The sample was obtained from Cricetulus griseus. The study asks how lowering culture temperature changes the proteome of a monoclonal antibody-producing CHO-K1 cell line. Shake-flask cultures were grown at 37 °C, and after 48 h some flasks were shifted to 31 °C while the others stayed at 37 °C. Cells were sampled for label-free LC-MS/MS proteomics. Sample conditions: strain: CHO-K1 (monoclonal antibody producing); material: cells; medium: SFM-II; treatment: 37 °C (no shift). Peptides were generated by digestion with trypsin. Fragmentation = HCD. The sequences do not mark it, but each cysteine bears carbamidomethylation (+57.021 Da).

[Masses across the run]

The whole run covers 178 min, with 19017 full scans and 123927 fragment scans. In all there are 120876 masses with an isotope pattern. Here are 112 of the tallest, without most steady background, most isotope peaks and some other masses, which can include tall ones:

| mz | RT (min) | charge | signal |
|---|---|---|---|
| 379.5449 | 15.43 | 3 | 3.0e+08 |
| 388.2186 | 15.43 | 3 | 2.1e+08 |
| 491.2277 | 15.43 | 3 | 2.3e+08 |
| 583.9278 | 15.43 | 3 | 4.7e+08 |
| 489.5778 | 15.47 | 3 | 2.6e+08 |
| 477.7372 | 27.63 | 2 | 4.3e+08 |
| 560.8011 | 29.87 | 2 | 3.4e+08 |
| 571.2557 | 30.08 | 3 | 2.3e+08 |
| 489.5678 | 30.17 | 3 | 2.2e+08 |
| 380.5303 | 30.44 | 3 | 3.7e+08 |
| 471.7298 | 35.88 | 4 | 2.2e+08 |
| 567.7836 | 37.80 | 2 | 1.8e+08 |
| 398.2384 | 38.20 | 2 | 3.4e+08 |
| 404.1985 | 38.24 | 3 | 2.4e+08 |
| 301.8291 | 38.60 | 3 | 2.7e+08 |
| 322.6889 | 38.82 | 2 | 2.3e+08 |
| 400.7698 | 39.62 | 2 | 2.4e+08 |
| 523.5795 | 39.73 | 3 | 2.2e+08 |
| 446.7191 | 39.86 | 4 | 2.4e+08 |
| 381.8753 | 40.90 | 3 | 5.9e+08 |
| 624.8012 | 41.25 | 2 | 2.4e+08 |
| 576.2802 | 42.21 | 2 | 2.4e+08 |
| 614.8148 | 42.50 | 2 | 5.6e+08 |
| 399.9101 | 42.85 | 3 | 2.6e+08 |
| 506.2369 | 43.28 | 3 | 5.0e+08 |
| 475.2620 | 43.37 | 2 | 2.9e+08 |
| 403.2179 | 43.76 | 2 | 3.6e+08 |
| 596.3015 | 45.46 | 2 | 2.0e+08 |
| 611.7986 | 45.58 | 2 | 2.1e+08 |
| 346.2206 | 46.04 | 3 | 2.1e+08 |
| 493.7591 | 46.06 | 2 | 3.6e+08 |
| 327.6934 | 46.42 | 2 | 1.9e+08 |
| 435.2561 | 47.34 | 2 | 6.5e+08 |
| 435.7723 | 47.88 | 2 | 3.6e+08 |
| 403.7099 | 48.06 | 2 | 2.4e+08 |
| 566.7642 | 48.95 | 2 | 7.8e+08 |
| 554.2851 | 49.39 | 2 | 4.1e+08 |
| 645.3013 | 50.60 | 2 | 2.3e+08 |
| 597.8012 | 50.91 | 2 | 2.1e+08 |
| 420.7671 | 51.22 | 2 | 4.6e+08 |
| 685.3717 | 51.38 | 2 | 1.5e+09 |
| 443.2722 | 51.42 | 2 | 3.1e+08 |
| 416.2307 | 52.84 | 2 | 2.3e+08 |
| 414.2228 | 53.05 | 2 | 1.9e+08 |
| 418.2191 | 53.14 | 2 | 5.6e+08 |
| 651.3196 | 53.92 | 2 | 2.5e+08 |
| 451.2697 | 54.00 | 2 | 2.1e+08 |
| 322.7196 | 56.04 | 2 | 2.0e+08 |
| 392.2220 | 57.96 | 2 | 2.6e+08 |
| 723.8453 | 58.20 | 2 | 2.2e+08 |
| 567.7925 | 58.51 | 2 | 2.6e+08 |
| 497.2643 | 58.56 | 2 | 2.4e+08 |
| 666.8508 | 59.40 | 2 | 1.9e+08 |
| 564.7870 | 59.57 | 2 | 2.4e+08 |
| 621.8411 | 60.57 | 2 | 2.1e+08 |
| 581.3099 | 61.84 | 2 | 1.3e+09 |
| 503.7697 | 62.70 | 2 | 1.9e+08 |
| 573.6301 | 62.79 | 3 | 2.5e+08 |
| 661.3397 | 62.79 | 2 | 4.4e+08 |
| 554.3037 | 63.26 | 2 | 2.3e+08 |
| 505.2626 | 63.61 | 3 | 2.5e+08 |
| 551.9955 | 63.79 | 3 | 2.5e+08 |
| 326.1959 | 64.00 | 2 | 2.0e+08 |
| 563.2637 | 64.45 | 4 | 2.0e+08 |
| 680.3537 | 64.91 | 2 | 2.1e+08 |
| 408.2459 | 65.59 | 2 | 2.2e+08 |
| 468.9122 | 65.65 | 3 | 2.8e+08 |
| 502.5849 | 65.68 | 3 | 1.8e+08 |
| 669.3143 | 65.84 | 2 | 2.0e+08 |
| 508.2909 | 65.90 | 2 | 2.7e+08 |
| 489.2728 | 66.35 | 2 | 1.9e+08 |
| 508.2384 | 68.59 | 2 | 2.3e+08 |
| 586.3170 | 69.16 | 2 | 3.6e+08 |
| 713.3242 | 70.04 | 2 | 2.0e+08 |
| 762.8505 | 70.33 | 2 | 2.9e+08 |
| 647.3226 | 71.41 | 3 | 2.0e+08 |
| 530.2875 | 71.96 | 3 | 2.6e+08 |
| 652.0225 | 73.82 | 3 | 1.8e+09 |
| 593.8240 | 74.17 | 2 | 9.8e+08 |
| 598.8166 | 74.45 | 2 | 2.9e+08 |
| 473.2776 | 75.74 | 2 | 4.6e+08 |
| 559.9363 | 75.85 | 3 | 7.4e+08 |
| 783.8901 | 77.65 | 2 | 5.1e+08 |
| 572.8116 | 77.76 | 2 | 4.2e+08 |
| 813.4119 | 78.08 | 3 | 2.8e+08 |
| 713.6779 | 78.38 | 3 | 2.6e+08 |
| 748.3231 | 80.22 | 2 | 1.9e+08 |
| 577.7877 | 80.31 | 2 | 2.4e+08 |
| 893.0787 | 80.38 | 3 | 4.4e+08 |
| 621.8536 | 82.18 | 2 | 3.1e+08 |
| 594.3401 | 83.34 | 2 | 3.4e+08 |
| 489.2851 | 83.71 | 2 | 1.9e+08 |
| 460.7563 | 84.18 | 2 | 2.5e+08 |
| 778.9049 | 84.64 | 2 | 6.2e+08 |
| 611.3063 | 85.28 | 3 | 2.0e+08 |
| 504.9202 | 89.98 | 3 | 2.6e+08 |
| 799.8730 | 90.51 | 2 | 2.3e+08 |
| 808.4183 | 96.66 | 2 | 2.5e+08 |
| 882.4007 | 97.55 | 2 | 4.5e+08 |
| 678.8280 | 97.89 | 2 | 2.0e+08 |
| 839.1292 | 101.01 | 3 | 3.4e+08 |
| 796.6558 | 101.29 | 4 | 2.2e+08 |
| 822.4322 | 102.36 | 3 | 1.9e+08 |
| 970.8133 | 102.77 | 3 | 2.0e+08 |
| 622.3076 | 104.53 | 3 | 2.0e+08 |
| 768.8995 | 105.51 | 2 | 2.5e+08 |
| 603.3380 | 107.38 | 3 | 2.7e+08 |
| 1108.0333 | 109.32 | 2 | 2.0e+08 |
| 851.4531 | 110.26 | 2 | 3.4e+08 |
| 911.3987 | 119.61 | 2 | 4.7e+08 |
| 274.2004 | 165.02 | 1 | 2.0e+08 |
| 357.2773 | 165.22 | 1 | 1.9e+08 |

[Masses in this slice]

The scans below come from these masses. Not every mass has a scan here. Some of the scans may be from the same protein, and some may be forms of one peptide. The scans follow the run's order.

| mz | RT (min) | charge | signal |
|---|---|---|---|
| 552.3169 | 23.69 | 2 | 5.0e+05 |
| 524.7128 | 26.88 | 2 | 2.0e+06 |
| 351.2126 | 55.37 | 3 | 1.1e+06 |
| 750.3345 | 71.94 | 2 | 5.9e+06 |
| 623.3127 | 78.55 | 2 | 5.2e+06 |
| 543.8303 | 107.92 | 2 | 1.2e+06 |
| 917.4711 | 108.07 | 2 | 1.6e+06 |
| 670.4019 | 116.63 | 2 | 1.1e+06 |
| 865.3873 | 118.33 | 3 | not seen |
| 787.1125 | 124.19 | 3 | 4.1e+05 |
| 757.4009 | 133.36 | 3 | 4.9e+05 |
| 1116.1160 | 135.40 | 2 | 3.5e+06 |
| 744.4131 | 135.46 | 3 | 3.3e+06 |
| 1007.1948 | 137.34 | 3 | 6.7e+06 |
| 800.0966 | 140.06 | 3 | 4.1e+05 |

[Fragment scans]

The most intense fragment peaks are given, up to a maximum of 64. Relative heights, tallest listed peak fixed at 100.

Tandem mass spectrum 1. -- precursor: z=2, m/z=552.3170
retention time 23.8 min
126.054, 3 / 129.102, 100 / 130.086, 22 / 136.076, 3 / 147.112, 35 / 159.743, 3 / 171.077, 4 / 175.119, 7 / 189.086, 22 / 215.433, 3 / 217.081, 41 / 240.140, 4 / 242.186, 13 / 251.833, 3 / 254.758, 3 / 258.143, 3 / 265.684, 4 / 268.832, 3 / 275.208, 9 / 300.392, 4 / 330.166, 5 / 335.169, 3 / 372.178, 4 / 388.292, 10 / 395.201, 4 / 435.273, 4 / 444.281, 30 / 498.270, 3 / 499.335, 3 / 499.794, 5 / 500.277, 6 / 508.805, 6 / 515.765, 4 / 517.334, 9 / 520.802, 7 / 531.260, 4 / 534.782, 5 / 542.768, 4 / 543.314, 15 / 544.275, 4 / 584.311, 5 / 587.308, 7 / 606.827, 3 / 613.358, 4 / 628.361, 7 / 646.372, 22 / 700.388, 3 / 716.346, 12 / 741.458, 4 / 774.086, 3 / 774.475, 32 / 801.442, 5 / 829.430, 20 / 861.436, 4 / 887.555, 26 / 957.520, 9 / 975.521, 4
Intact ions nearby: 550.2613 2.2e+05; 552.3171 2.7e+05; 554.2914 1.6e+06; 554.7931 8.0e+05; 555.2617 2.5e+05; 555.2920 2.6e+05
Proposed sequence: DTIEKLKEK (confidence 0.90); alternatively DTIKELKEK (confidence 0.05)
The order of two neighbouring residues is in doubt.
Protein: small monomeric GTPase (Rac1, A0A8C2M6L2)
Peak assignments under the best match: 147.112 (y1) | 517.334 (y4) | 774.475 (y6) | 887.555 (y7) | 444.281 (y7(2+)) | 217.081 (b2) | 330.166 (b3) | 587.308 (b5) | 700.388 (b6) | 957.520 (b8) | 129.102 (y1-18) | 130.086 (y1-17) | 258.143 (y2-18) | 435.273 (y7-18(2+)) | 189.086 (a2) | 543.314 (prec-18(2+)) | 242.186 (KL internal)

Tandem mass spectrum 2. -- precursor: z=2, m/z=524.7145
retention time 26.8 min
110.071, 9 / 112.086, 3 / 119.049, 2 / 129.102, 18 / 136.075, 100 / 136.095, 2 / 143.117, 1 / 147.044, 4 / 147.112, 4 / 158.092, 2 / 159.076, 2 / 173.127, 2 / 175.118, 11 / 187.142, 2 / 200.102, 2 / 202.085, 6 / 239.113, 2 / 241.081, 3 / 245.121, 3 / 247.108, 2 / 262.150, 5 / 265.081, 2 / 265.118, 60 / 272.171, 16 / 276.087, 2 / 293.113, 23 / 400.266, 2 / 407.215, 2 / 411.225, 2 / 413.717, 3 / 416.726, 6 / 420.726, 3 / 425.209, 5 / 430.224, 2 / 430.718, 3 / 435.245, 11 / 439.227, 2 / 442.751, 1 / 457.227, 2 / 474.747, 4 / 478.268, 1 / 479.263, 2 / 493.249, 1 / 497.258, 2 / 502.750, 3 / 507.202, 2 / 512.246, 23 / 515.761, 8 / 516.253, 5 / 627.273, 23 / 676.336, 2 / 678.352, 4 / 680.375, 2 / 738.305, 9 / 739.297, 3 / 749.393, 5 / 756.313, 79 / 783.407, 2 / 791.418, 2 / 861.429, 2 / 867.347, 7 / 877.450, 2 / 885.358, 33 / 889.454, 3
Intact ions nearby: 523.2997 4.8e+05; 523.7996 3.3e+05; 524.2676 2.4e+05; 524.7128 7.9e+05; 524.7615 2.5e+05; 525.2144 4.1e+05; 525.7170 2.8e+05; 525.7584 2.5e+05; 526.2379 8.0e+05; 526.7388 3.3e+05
Proposed sequence: YEEDSYSR (confidence 0.99)
Protein: Farnesyl pyrophosphate synthase (Fdps, A0A9J7HAE3)
Peak assignments: 175.118 (y1) | 262.150 (y2) | 425.209 (y3) | 512.246 (y4) | 627.273 (y5) | 756.313 (y6) | 885.358 (y7) | 293.113 (b2) | 158.092 (y1-17) | 245.121 (y2-17) | 738.305 (y6-18) | 867.347 (y7-18) | 265.118 (a2) | 112.086 (R-17 immonium) | 136.075 (Y immonium)

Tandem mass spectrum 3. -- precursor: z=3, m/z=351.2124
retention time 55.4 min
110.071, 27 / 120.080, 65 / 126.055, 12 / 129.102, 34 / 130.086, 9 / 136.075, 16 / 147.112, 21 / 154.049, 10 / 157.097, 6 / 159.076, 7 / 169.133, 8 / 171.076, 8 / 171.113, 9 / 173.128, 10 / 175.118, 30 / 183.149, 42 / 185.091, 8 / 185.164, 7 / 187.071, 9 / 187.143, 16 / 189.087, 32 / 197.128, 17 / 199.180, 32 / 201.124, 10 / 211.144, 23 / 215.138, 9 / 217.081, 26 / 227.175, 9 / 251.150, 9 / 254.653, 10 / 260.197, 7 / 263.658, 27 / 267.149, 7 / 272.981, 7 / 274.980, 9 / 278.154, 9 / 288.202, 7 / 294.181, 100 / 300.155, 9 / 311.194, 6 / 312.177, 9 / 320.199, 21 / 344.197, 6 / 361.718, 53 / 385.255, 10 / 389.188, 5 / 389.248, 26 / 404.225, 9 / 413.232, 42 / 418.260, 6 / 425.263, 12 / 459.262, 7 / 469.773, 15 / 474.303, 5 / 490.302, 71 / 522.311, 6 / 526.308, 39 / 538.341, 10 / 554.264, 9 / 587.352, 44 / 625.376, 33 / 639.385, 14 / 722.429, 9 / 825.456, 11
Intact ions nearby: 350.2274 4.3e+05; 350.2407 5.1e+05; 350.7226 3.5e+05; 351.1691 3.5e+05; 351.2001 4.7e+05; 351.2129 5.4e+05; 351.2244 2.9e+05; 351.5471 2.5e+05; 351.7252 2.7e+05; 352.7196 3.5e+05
Proposed sequence: LLGELHTLR (confidence 0.99)
Protein: a variant or close relative of Coatomer subunit alpha (Copa, G3H7Y0)
Peak assignments: 175.118 (y1) | 288.202 (y2) | 389.248 (y3) | 526.308 (y4) | 263.658 (y4(2+)) | 639.385 (y5) | 320.199 (y5(2+)) | 825.456 (y7) | 469.773 (y8(2+)) | 227.175 (b2) | 254.653 (y4-18(2+)) | 311.194 (y5-18(2+)) | 404.225 (y7-18(2+)) | 199.180 (a2) | 300.155 (LGE internal) | 110.071 (H immonium)

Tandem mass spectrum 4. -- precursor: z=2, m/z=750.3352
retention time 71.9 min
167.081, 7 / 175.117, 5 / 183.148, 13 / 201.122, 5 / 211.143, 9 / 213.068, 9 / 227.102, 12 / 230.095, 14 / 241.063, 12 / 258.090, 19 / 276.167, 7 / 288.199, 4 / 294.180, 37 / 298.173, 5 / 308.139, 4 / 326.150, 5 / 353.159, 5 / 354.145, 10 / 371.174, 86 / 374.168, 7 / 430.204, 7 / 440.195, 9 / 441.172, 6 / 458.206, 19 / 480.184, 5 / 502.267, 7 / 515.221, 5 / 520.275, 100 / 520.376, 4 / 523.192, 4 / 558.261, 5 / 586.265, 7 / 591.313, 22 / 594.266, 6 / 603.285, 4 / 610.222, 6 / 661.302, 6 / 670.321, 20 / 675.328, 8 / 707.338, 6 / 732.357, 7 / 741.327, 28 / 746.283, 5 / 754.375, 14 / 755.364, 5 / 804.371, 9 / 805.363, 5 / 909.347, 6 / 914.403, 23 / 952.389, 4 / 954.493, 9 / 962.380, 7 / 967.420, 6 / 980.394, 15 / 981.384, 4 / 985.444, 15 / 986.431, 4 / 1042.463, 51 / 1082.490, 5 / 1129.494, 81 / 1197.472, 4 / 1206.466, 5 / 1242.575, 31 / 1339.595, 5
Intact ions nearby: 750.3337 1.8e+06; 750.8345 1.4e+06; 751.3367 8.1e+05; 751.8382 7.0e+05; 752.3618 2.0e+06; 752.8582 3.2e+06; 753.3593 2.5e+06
Proposed sequence: CPLSGACYAPEFK (confidence 0.99)
Protein: Coatomer subunit alpha (Copa, G3H7Y0)
Peak assignments: 294.180 (y2) | 520.275 (y4) | 591.313 (y5) | 754.375 (y6) | 914.403 (y7) | 985.444 (y8) | 1042.463 (y9) | 1129.494 (y10) | 1242.575 (y11) | 670.321 (y12(2+)) | 258.090 (b2) | 371.174 (b3) | 458.206 (b4) | 515.221 (b5) | 586.265 (b6) | 980.394 (b9) | 502.267 (y4-18) | 353.159 (b3-18) | 440.195 (b4-18) | 962.380 (b9-18) | 230.095 (a2) | 741.327 (prec-18(2+)) | 183.148 (PL-28 internal) | 201.122 (LS internal) | 211.143 (PL internal) | 227.102 (PE internal) | 298.173 (PLS internal) | 374.168 (PEF internal)

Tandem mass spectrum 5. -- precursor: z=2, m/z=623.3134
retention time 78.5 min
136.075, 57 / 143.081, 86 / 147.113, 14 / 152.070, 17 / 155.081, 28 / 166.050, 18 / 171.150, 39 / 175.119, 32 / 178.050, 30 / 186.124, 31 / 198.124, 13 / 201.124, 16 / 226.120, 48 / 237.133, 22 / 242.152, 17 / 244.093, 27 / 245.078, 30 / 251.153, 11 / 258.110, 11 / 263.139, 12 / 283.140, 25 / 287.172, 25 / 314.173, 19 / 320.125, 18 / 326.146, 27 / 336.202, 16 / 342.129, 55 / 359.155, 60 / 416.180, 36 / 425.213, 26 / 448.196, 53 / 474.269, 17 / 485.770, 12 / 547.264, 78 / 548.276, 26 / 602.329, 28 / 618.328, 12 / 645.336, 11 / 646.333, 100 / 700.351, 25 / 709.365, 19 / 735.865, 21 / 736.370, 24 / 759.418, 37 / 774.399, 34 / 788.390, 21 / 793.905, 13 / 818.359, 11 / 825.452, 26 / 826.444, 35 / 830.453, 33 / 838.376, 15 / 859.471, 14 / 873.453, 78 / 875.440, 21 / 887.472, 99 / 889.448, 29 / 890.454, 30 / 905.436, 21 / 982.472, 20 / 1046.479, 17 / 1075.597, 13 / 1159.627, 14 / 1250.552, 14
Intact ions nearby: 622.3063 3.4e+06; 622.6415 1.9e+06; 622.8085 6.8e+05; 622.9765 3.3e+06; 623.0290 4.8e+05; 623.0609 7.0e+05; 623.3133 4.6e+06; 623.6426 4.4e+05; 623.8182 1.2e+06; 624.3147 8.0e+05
Proposed sequence: YFHVVIAGPQD (confidence 0.99)
Protein: Ubiquitin-conjugating enzyme E2 N (Ube2n, A0A8C2M7Y3)
Peak assignments: 359.155 (y3) | 416.180 (y4) | 448.196 (b3) | 547.264 (b4) | 646.333 (b5) | 759.418 (b6) | 830.453 (b7) | 887.472 (b8) | 244.093 (y2-18) | 245.078 (y2-17) | 342.129 (y3-17) | 283.140 (a2) | 226.120 (AGP internal) | 336.202 (HVV internal) | 136.075 (Y immonium)

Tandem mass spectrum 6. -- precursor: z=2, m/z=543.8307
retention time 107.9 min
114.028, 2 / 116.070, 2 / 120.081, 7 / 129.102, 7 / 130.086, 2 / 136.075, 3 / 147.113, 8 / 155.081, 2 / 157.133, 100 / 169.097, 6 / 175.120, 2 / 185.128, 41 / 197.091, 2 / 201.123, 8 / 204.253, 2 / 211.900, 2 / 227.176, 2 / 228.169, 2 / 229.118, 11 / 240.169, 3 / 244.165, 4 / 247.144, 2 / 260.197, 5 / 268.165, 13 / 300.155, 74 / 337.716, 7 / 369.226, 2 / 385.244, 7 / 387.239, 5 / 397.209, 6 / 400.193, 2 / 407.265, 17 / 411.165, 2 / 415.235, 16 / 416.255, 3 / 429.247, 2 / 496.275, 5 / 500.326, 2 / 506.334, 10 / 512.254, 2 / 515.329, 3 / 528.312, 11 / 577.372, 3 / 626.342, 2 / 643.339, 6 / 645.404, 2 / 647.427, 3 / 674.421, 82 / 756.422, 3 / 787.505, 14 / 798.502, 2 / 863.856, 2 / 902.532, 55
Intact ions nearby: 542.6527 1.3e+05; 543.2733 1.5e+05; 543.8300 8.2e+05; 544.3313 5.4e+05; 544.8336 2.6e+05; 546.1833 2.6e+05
Proposed sequence: ALDLPAVFLK (confidence 0.99)
Protein: Farnesyl pyrophosphate synthase (Fdps, A0A9J7HAE3)
Peak assignments: 147.113 (y1) | 260.197 (y2) | 407.265 (y3) | 506.334 (y4) | 577.372 (y5) | 674.421 (y6) | 337.716 (y6(2+)) | 787.505 (y7) | 902.532 (y8) | 185.128 (b2) | 300.155 (b3) | 129.102 (y1-18) | 130.086 (y1-17) | 157.133 (a2) | 169.097 (PA internal) | 201.123 (LD-28 internal) | 229.118 (LD internal) | 247.144 (VF internal) | 268.165 (PAV internal) | 397.209 (DLPA internal) | 415.235 (PAVF internal) | 120.081 (F immonium)

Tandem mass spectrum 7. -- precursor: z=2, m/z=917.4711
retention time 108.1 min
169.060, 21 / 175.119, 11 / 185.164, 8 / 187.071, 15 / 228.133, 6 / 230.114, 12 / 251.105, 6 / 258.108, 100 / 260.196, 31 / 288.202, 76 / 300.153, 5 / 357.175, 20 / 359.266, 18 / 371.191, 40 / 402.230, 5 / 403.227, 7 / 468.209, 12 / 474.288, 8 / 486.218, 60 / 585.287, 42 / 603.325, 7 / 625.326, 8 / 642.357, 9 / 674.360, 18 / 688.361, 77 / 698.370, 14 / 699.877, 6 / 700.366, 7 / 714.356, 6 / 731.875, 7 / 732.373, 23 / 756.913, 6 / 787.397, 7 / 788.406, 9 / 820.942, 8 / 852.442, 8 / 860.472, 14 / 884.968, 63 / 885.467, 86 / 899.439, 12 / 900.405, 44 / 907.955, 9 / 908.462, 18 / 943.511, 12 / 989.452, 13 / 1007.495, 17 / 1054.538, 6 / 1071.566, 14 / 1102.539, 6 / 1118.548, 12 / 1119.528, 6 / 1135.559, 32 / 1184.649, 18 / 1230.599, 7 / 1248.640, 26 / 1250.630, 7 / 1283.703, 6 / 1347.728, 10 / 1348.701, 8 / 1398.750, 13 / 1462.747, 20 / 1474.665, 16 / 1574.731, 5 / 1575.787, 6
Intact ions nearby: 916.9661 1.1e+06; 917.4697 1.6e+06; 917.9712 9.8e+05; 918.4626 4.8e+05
Proposed sequence: [Carbamyl]-SGALDVLQM[Oxidation]KEEDVLK (confidence 0.80); alternatively something unlisted (confidence 0.20)
Protein: Small ribosomal subunit protein uS2 (Rpsa, P38982), if the peptide is right
Peak assignments: 260.196 (y2) | 359.266 (y3) | 474.288 (y4) | 603.325 (y5) | 732.373 (y6) | 860.472 (y7) | 1007.495 (y8) | 1135.559 (y9) | 1248.640 (y10) | 1347.728 (y11) | 674.360 (y11(2+)) | 1462.747 (y12) | 731.875 (y12(2+)) | 788.406 (y13(2+)) | 852.442 (y15(2+)) | 1102.539 (b10) | 1574.731 (b14) | 714.356 (y6-18) | 943.511 (y8-64) | 1071.566 (y9-64) | 1118.548 (y9-17) | 1184.649 (y10-64) | 642.357 (y11-64(2+)) | 699.877 (y12-64(2+)) | 885.467 (prec-64(2+)) | 908.462 (prec-18(2+)) | 300.153 (ALD internal) | 357.175 (GALD internal)

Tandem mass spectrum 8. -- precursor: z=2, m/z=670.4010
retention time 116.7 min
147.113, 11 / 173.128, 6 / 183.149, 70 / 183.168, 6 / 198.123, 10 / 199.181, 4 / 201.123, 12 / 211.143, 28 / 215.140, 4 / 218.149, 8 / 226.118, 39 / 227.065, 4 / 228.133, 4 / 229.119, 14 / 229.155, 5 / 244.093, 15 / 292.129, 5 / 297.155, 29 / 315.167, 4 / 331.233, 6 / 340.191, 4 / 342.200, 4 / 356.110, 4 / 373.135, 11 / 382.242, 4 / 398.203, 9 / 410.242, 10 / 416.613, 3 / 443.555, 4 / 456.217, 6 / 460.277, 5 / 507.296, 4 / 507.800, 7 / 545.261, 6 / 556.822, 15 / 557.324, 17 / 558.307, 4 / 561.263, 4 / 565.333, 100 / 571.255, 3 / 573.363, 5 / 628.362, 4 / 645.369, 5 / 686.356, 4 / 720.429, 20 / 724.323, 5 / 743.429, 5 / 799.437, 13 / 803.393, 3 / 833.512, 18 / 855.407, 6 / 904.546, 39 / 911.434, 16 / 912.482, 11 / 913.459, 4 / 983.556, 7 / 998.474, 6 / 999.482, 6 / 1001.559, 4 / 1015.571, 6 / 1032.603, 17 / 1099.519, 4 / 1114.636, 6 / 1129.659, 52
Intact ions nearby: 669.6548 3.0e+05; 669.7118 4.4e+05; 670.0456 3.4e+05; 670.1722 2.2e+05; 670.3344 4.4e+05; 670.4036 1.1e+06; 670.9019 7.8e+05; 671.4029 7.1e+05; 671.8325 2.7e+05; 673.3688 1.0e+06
Proposed sequence: PLPQAIFLELAK (confidence 0.99)
Protein: Farnesyl pyrophosphate synthase (Fdps, A0A9J7HAE3)
Peak assignments: 147.113 (y1) | 218.149 (y2) | 331.233 (y3) | 460.277 (y4) | 573.363 (y5) | 720.429 (y6) | 833.512 (y7) | 904.546 (y8) | 1032.603 (y9) | 1129.659 (y10) | 565.333 (y10(2+)) | 211.143 (b2) | 507.296 (b5) | 201.123 (y2-17) | 1015.571 (y9-17) | 507.800 (y9-18(2+)) | 556.822 (y10-17(2+)) | 183.149 (a2) | 198.123 (PQ-28 internal) | 226.118 (PQ internal) | 297.155 (PQA internal) | 410.242 (LPQA internal) | 557.324 (y10-17(2+) M+1)

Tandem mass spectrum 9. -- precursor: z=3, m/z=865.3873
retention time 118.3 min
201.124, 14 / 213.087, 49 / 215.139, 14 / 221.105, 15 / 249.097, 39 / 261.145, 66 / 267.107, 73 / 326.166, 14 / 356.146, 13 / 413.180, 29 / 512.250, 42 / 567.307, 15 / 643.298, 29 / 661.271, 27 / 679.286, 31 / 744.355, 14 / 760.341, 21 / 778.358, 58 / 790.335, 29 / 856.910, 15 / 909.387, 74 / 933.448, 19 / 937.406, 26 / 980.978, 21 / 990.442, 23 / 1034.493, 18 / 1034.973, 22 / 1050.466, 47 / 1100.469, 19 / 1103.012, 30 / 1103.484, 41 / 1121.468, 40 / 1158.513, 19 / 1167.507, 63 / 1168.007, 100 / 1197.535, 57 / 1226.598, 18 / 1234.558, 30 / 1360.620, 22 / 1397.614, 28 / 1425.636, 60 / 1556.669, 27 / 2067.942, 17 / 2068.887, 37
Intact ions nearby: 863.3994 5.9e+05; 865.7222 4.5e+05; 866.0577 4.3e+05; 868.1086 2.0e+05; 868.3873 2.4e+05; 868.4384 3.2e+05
Proposed sequence: EHPWEVMPDLYFYRDPEEIE (confidence 0.99)
Protein: Small ribosomal subunit protein uS2 (Rpsa, P38982)
Peak assignments: 261.145 (y2) | 1050.466 (y8) | 1197.535 (y9) | 1360.620 (y10) | 267.107 (b2) | 679.286 (b5) | 778.358 (b6) | 909.387 (b7) | 1121.468 (b9) | 1234.558 (b10) | 1397.614 (b11) | 1103.012 (b17(2+)) | 1167.507 (b18(2+)) | 249.097 (b2-18) | 661.271 (b5-18) | 760.341 (b6-18) | 1158.513 (b18-18(2+)) | 213.087 (PD internal) | 356.146 (PEE internal) | 413.180 (PWE internal) | 512.250 (PWEV internal) | 1168.007 (b18(2+) M+1)

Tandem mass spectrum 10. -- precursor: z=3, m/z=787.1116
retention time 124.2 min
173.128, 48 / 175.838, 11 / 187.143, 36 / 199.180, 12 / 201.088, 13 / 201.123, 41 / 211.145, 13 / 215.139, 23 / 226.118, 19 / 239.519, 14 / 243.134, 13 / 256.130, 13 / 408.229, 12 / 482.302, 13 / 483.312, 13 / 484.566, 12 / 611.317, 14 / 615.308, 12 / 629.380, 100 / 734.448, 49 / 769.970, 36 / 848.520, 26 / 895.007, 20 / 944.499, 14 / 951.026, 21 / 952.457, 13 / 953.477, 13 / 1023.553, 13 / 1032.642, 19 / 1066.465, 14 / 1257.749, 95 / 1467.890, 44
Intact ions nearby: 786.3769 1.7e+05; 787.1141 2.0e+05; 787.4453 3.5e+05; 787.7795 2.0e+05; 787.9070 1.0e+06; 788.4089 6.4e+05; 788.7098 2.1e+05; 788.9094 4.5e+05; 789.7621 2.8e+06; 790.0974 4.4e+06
Proposed sequence: SLIEQYSAPLPQAIFLELAKK (confidence 0.90)
Protein: Farnesyl pyrophosphate synthase (Fdps, A0A9J7HAE3)
Peak assignments: 848.520 (y7) | 1032.642 (y9) | 1257.749 (y11) | 629.380 (y11(2+)) | 1467.890 (y13) | 734.448 (y13(2+)) | 769.970 (y14(2+)) | 895.007 (y16(2+)) | 1023.553 (y18(2+)) | 201.123 (b2) | 173.128 (a2) | 211.145 (PL internal) | 215.139 (IE-28 internal) | 226.118 (PQ internal) | 243.134 (IE internal) | 256.130 (SAP internal)

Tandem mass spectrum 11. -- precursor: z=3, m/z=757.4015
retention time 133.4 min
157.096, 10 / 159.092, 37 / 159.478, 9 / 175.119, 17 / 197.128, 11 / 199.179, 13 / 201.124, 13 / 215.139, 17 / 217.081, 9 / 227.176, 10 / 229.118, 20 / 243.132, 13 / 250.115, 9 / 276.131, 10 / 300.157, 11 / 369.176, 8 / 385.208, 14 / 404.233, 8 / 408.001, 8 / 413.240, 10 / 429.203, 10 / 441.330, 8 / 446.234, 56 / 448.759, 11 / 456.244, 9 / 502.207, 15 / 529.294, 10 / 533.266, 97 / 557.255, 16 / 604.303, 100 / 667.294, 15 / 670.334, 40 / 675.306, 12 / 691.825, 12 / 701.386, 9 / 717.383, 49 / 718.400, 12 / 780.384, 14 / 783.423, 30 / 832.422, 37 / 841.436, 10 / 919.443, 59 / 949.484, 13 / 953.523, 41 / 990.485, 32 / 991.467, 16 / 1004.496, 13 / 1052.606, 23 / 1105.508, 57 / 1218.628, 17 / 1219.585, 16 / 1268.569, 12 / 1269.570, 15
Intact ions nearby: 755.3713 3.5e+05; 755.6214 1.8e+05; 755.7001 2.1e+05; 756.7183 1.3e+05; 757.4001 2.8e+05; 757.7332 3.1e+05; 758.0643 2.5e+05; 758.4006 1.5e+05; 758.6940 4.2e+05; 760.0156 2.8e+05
Proposed sequence: LEQADIILGVLDASDLASPSSR (confidence 0.99)
Protein: 5-taurinomethyluridine-[tRNA] synthase subunit GTPB3, mitochondrial (Gtpbp3, A0A9J7J5W5)
Peak assignments: 175.119 (y1) | 446.234 (y4) | 533.266 (y5) | 604.303 (y6) | 717.383 (y7) | 832.422 (y8) | 919.443 (y9) | 990.485 (y10) | 1105.508 (y11) | 243.132 (b2) | 557.255 (b5) | 670.334 (b6) | 783.423 (b7) | 953.523 (b9) | 1052.606 (b10) | 429.203 (y4-17) | 215.139 (a2) | 157.096 (GV internal) | 199.179 (II-28 internal) | 201.124 (DI-28 internal) | 227.176 (II internal) | 229.118 (DI internal) | 300.157 (ADI internal) | 385.208 (GVLD internal) | 413.240 (ADII internal)

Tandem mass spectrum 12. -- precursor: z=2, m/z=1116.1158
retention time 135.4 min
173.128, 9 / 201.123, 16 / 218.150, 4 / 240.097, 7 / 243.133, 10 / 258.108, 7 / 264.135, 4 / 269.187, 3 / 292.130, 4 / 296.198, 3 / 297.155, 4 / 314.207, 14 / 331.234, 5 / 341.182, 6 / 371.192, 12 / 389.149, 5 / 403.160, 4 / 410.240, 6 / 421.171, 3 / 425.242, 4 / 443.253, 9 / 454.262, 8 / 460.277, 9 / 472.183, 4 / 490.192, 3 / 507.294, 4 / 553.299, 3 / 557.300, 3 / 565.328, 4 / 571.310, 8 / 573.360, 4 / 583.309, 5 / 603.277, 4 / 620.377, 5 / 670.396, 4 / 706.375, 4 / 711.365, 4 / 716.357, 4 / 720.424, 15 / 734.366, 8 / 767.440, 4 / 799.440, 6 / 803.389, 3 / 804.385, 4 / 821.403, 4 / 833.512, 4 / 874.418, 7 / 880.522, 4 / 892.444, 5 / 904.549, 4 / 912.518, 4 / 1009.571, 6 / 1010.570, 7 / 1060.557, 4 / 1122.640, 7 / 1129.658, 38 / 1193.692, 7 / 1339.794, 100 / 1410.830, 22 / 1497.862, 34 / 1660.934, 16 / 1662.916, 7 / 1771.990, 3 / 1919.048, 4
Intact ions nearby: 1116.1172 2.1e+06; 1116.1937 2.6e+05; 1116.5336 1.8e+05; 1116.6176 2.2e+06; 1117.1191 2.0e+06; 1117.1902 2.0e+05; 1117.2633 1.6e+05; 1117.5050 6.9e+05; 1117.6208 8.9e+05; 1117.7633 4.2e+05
Relative to scan 10, this peptide measures about 128.10 Da lighter. Recurring here: scan 10's b2. Moved by the same mass, divided by the ion's charge: scan 10's y7 to 720.424 (y6 here), y9 to 904.549 (y8 here), y11 to 1129.658 (y10 here), y11(2+) to 565.328 (y10(2+) here), y13 to 1339.794 (y12 here).
Proposed sequence: SLIEQYSAPLPQAIFLELAK (confidence 0.99)
Protein: Farnesyl pyrophosphate synthase (Fdps, A0A9J7HAE3)
Peak assignments: 218.150 (y2) | 331.234 (y3) | 460.277 (y4) | 573.360 (y5) | 720.424 (y6) | 833.512 (y7) | 904.549 (y8) | 1129.658 (y10) | 565.328 (y10(2+)) | 1339.794 (y12) | 670.396 (y12(2+)) | 1410.830 (y13) | 1497.862 (y14) | 1660.934 (y15) | 201.123 (b2) | 314.207 (b3) | 443.253 (b4) | 571.310 (b5) | 734.366 (b6) | 821.403 (b7) | 892.444 (b8) | 296.198 (b3-18) | 425.242 (b4-18) | 553.299 (b5-18) | 716.357 (b6-18) | 803.389 (b7-18) | 804.385 (b7-17) | 874.418 (b8-18) | 173.128 (a2) | 706.375 (a6) | 240.097 (EQ-18 internal) | 243.133 (IE internal) | 258.108 (EQ internal) | 264.135 (QY-28 internal) | 292.130 (QY internal) | 297.155 (PQA internal) | 371.192 (IEQ internal) | 403.160 (EQY-18 internal) | 410.240 (LPQA internal) | 421.171 (EQY internal) | 507.294 (PLPQA internal) | 620.377 (PLPQAI internal)

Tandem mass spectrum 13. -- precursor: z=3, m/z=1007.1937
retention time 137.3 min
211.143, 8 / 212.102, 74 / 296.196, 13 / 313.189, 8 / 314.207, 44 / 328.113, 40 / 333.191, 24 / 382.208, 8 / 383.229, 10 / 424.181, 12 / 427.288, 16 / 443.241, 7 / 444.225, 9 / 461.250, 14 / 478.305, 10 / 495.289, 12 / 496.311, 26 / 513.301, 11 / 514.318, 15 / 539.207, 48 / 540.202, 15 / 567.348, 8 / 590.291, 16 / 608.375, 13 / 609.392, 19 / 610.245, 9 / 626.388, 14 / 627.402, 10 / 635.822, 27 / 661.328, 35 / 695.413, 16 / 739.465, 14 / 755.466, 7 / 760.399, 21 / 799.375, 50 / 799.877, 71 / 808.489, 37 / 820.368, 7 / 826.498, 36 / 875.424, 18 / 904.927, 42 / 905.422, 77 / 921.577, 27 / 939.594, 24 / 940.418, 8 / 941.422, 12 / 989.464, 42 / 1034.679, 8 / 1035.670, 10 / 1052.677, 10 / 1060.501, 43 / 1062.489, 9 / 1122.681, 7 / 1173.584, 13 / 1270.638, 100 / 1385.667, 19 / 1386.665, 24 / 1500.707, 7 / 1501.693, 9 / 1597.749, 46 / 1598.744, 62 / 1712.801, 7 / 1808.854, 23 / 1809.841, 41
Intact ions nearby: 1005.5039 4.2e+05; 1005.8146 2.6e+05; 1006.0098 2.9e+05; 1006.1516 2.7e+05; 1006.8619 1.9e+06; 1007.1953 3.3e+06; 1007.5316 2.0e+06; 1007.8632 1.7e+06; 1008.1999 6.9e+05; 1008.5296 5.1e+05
Proposed sequence: TVLLSIQALLSAPNPDDPLANDVAEQWK at M+1 (confidence 0.75); alternatively TVLLSIQALLSAPN[Deamidated]PDDPLANDVAEQWK (confidence 0.15)
The 1 Da shift has two readings: isotope or deamidation.
Protein: Ubiquitin-conjugating enzyme E2 N (Ube2n, A0A8C2M7Y3)
Peak assignments under the best match: 333.191 (y2) | 461.250 (y3) | 590.291 (y4) | 661.328 (y5) | 760.399 (y6) | 875.424 (y7) | 989.464 (y8) | 1060.501 (y9) | 1173.584 (y10) | 1270.638 (y11) | 635.822 (y11(2+)) | 1385.667 (y12) | 1500.707 (y13) | 1597.749 (y14) | 799.375 (y14(2+)) | 1808.854 (y16) | 904.927 (y16(2+)) | 314.207 (b3) | 427.288 (b4) | 514.318 (b5) | 627.402 (b6) | 755.466 (b7) | 826.498 (b8) | 939.594 (b9) | 1052.677 (b10) | 443.241 (y3-18) | 444.225 (y3-17) | 296.196 (b3-18) | 496.311 (b5-18) | 609.392 (b6-18) | 808.489 (b8-18) | 921.577 (b9-18) | 1122.681 (b11-17) | 211.143 (PL internal) | 212.102 (PN internal) | 328.113 (PDD internal) | 424.181 (PNPD internal) | 539.207 (PNPDD internal) | 799.877 (y14(2+) M+1) | 905.422 (y16(2+) M+1) | 1386.665 (y12 M+1) | 1598.744 (y14 M+1)

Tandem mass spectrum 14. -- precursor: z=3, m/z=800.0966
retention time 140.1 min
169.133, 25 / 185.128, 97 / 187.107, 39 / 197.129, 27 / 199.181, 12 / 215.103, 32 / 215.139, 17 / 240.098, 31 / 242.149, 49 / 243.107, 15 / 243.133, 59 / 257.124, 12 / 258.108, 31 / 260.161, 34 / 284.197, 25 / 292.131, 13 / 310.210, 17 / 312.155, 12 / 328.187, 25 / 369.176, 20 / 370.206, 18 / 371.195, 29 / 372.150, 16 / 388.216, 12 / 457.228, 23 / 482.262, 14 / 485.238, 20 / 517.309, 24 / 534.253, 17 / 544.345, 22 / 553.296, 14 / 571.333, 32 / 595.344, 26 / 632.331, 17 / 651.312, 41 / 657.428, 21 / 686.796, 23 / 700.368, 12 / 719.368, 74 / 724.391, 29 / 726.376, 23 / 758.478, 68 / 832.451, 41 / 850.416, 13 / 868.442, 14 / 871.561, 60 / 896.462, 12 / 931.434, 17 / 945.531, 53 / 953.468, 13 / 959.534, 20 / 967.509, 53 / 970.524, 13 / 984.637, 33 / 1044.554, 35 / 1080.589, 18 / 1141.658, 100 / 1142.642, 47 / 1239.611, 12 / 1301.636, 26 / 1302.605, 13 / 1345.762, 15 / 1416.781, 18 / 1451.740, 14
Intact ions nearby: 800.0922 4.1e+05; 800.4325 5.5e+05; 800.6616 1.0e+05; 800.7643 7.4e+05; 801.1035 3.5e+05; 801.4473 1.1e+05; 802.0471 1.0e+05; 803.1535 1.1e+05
Proposed sequence: DVLETPVDLAGFPVLLSDTAGLR (confidence 0.99)
Protein: 5-taurinomethyluridine-[tRNA] synthase subunit GTPB3, mitochondrial (Gtpbp3, A0A9J7J5W5)
Peak assignments: 517.309 (y5) | 632.331 (y6) | 719.368 (y7) | 832.451 (y8) | 945.531 (y9) | 1141.658 (y11) | 571.333 (y11(2+)) | 1416.781 (y14) | 215.103 (b2) | 328.187 (b3) | 457.228 (b4) | 187.107 (a2) | 242.149 (LAG internal) | 310.210 (PVL internal) | 312.155 (PVD internal) | 553.296 (PVDLAG internal)

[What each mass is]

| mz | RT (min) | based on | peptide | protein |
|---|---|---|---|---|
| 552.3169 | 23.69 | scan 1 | DTIEKLKEK | Rac1 |
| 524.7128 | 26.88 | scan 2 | YEEDSYSR | Fdps |
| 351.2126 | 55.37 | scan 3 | LLGELHTLR | a variant or close relative of Copa |
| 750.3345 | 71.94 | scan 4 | CPLSGACYAPEFK | Copa |
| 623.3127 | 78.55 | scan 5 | YFHVVIAGPQD | Ube2n |
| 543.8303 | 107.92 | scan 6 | ALDLPAVFLK | Fdps |
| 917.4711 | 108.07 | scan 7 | [Carbamyl]-SGALDVLQM[Oxidation]KEEDVLK (uncertain) | Rpsa, if the peptide is right |
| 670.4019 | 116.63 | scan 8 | PLPQAIFLELAK | Fdps |
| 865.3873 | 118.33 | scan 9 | EHPWEVMPDLYFYRDPEEIE | Rpsa |
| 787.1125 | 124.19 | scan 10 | SLIEQYSAPLPQAIFLELAKK | Fdps |
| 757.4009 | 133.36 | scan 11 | LEQADIILGVLDASDLASPSSR | Gtpbp3 |
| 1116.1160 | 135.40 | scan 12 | SLIEQYSAPLPQAIFLELAK | Fdps |
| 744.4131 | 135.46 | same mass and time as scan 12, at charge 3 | SLIEQYSAPLPQAIFLELAK | Fdps |
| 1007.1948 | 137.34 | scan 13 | TVLLSIQALLSAPNPDDPLANDVAEQWK at M+1 (uncertain) | Ube2n |
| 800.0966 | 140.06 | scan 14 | DVLETPVDLAGFPVLLSDTAGLR | Gtpbp3 |

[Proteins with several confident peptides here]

- Scans 2, 6, 8, 10 and 12: 5 peptides of Farnesyl pyrophosphate synthase (Fdps, A0A9J7HAE3). These scans cover residues 374-391 and 394-414 of its 420 residues.
- Scans 3 and 4: 2 peptides of Coatomer subunit alpha (Copa, G3H7Y0) or of its close relatives.
- Scans 5 and 13: 2 peptides of Ubiquitin-conjugating enzyme E2 N (Ube2n, A0A8C2M7Y3). These scans cover residues 34-44 and 103-130 of its 152 residues.
- Scans 11 and 14: 2 peptides of 5-taurinomethyluridine-[tRNA] synthase subunit GTPB3, mitochondrial (Gtpbp3, A0A9J7J5W5). These scans cover residues 356-378 and 396-417 of its 564 residues.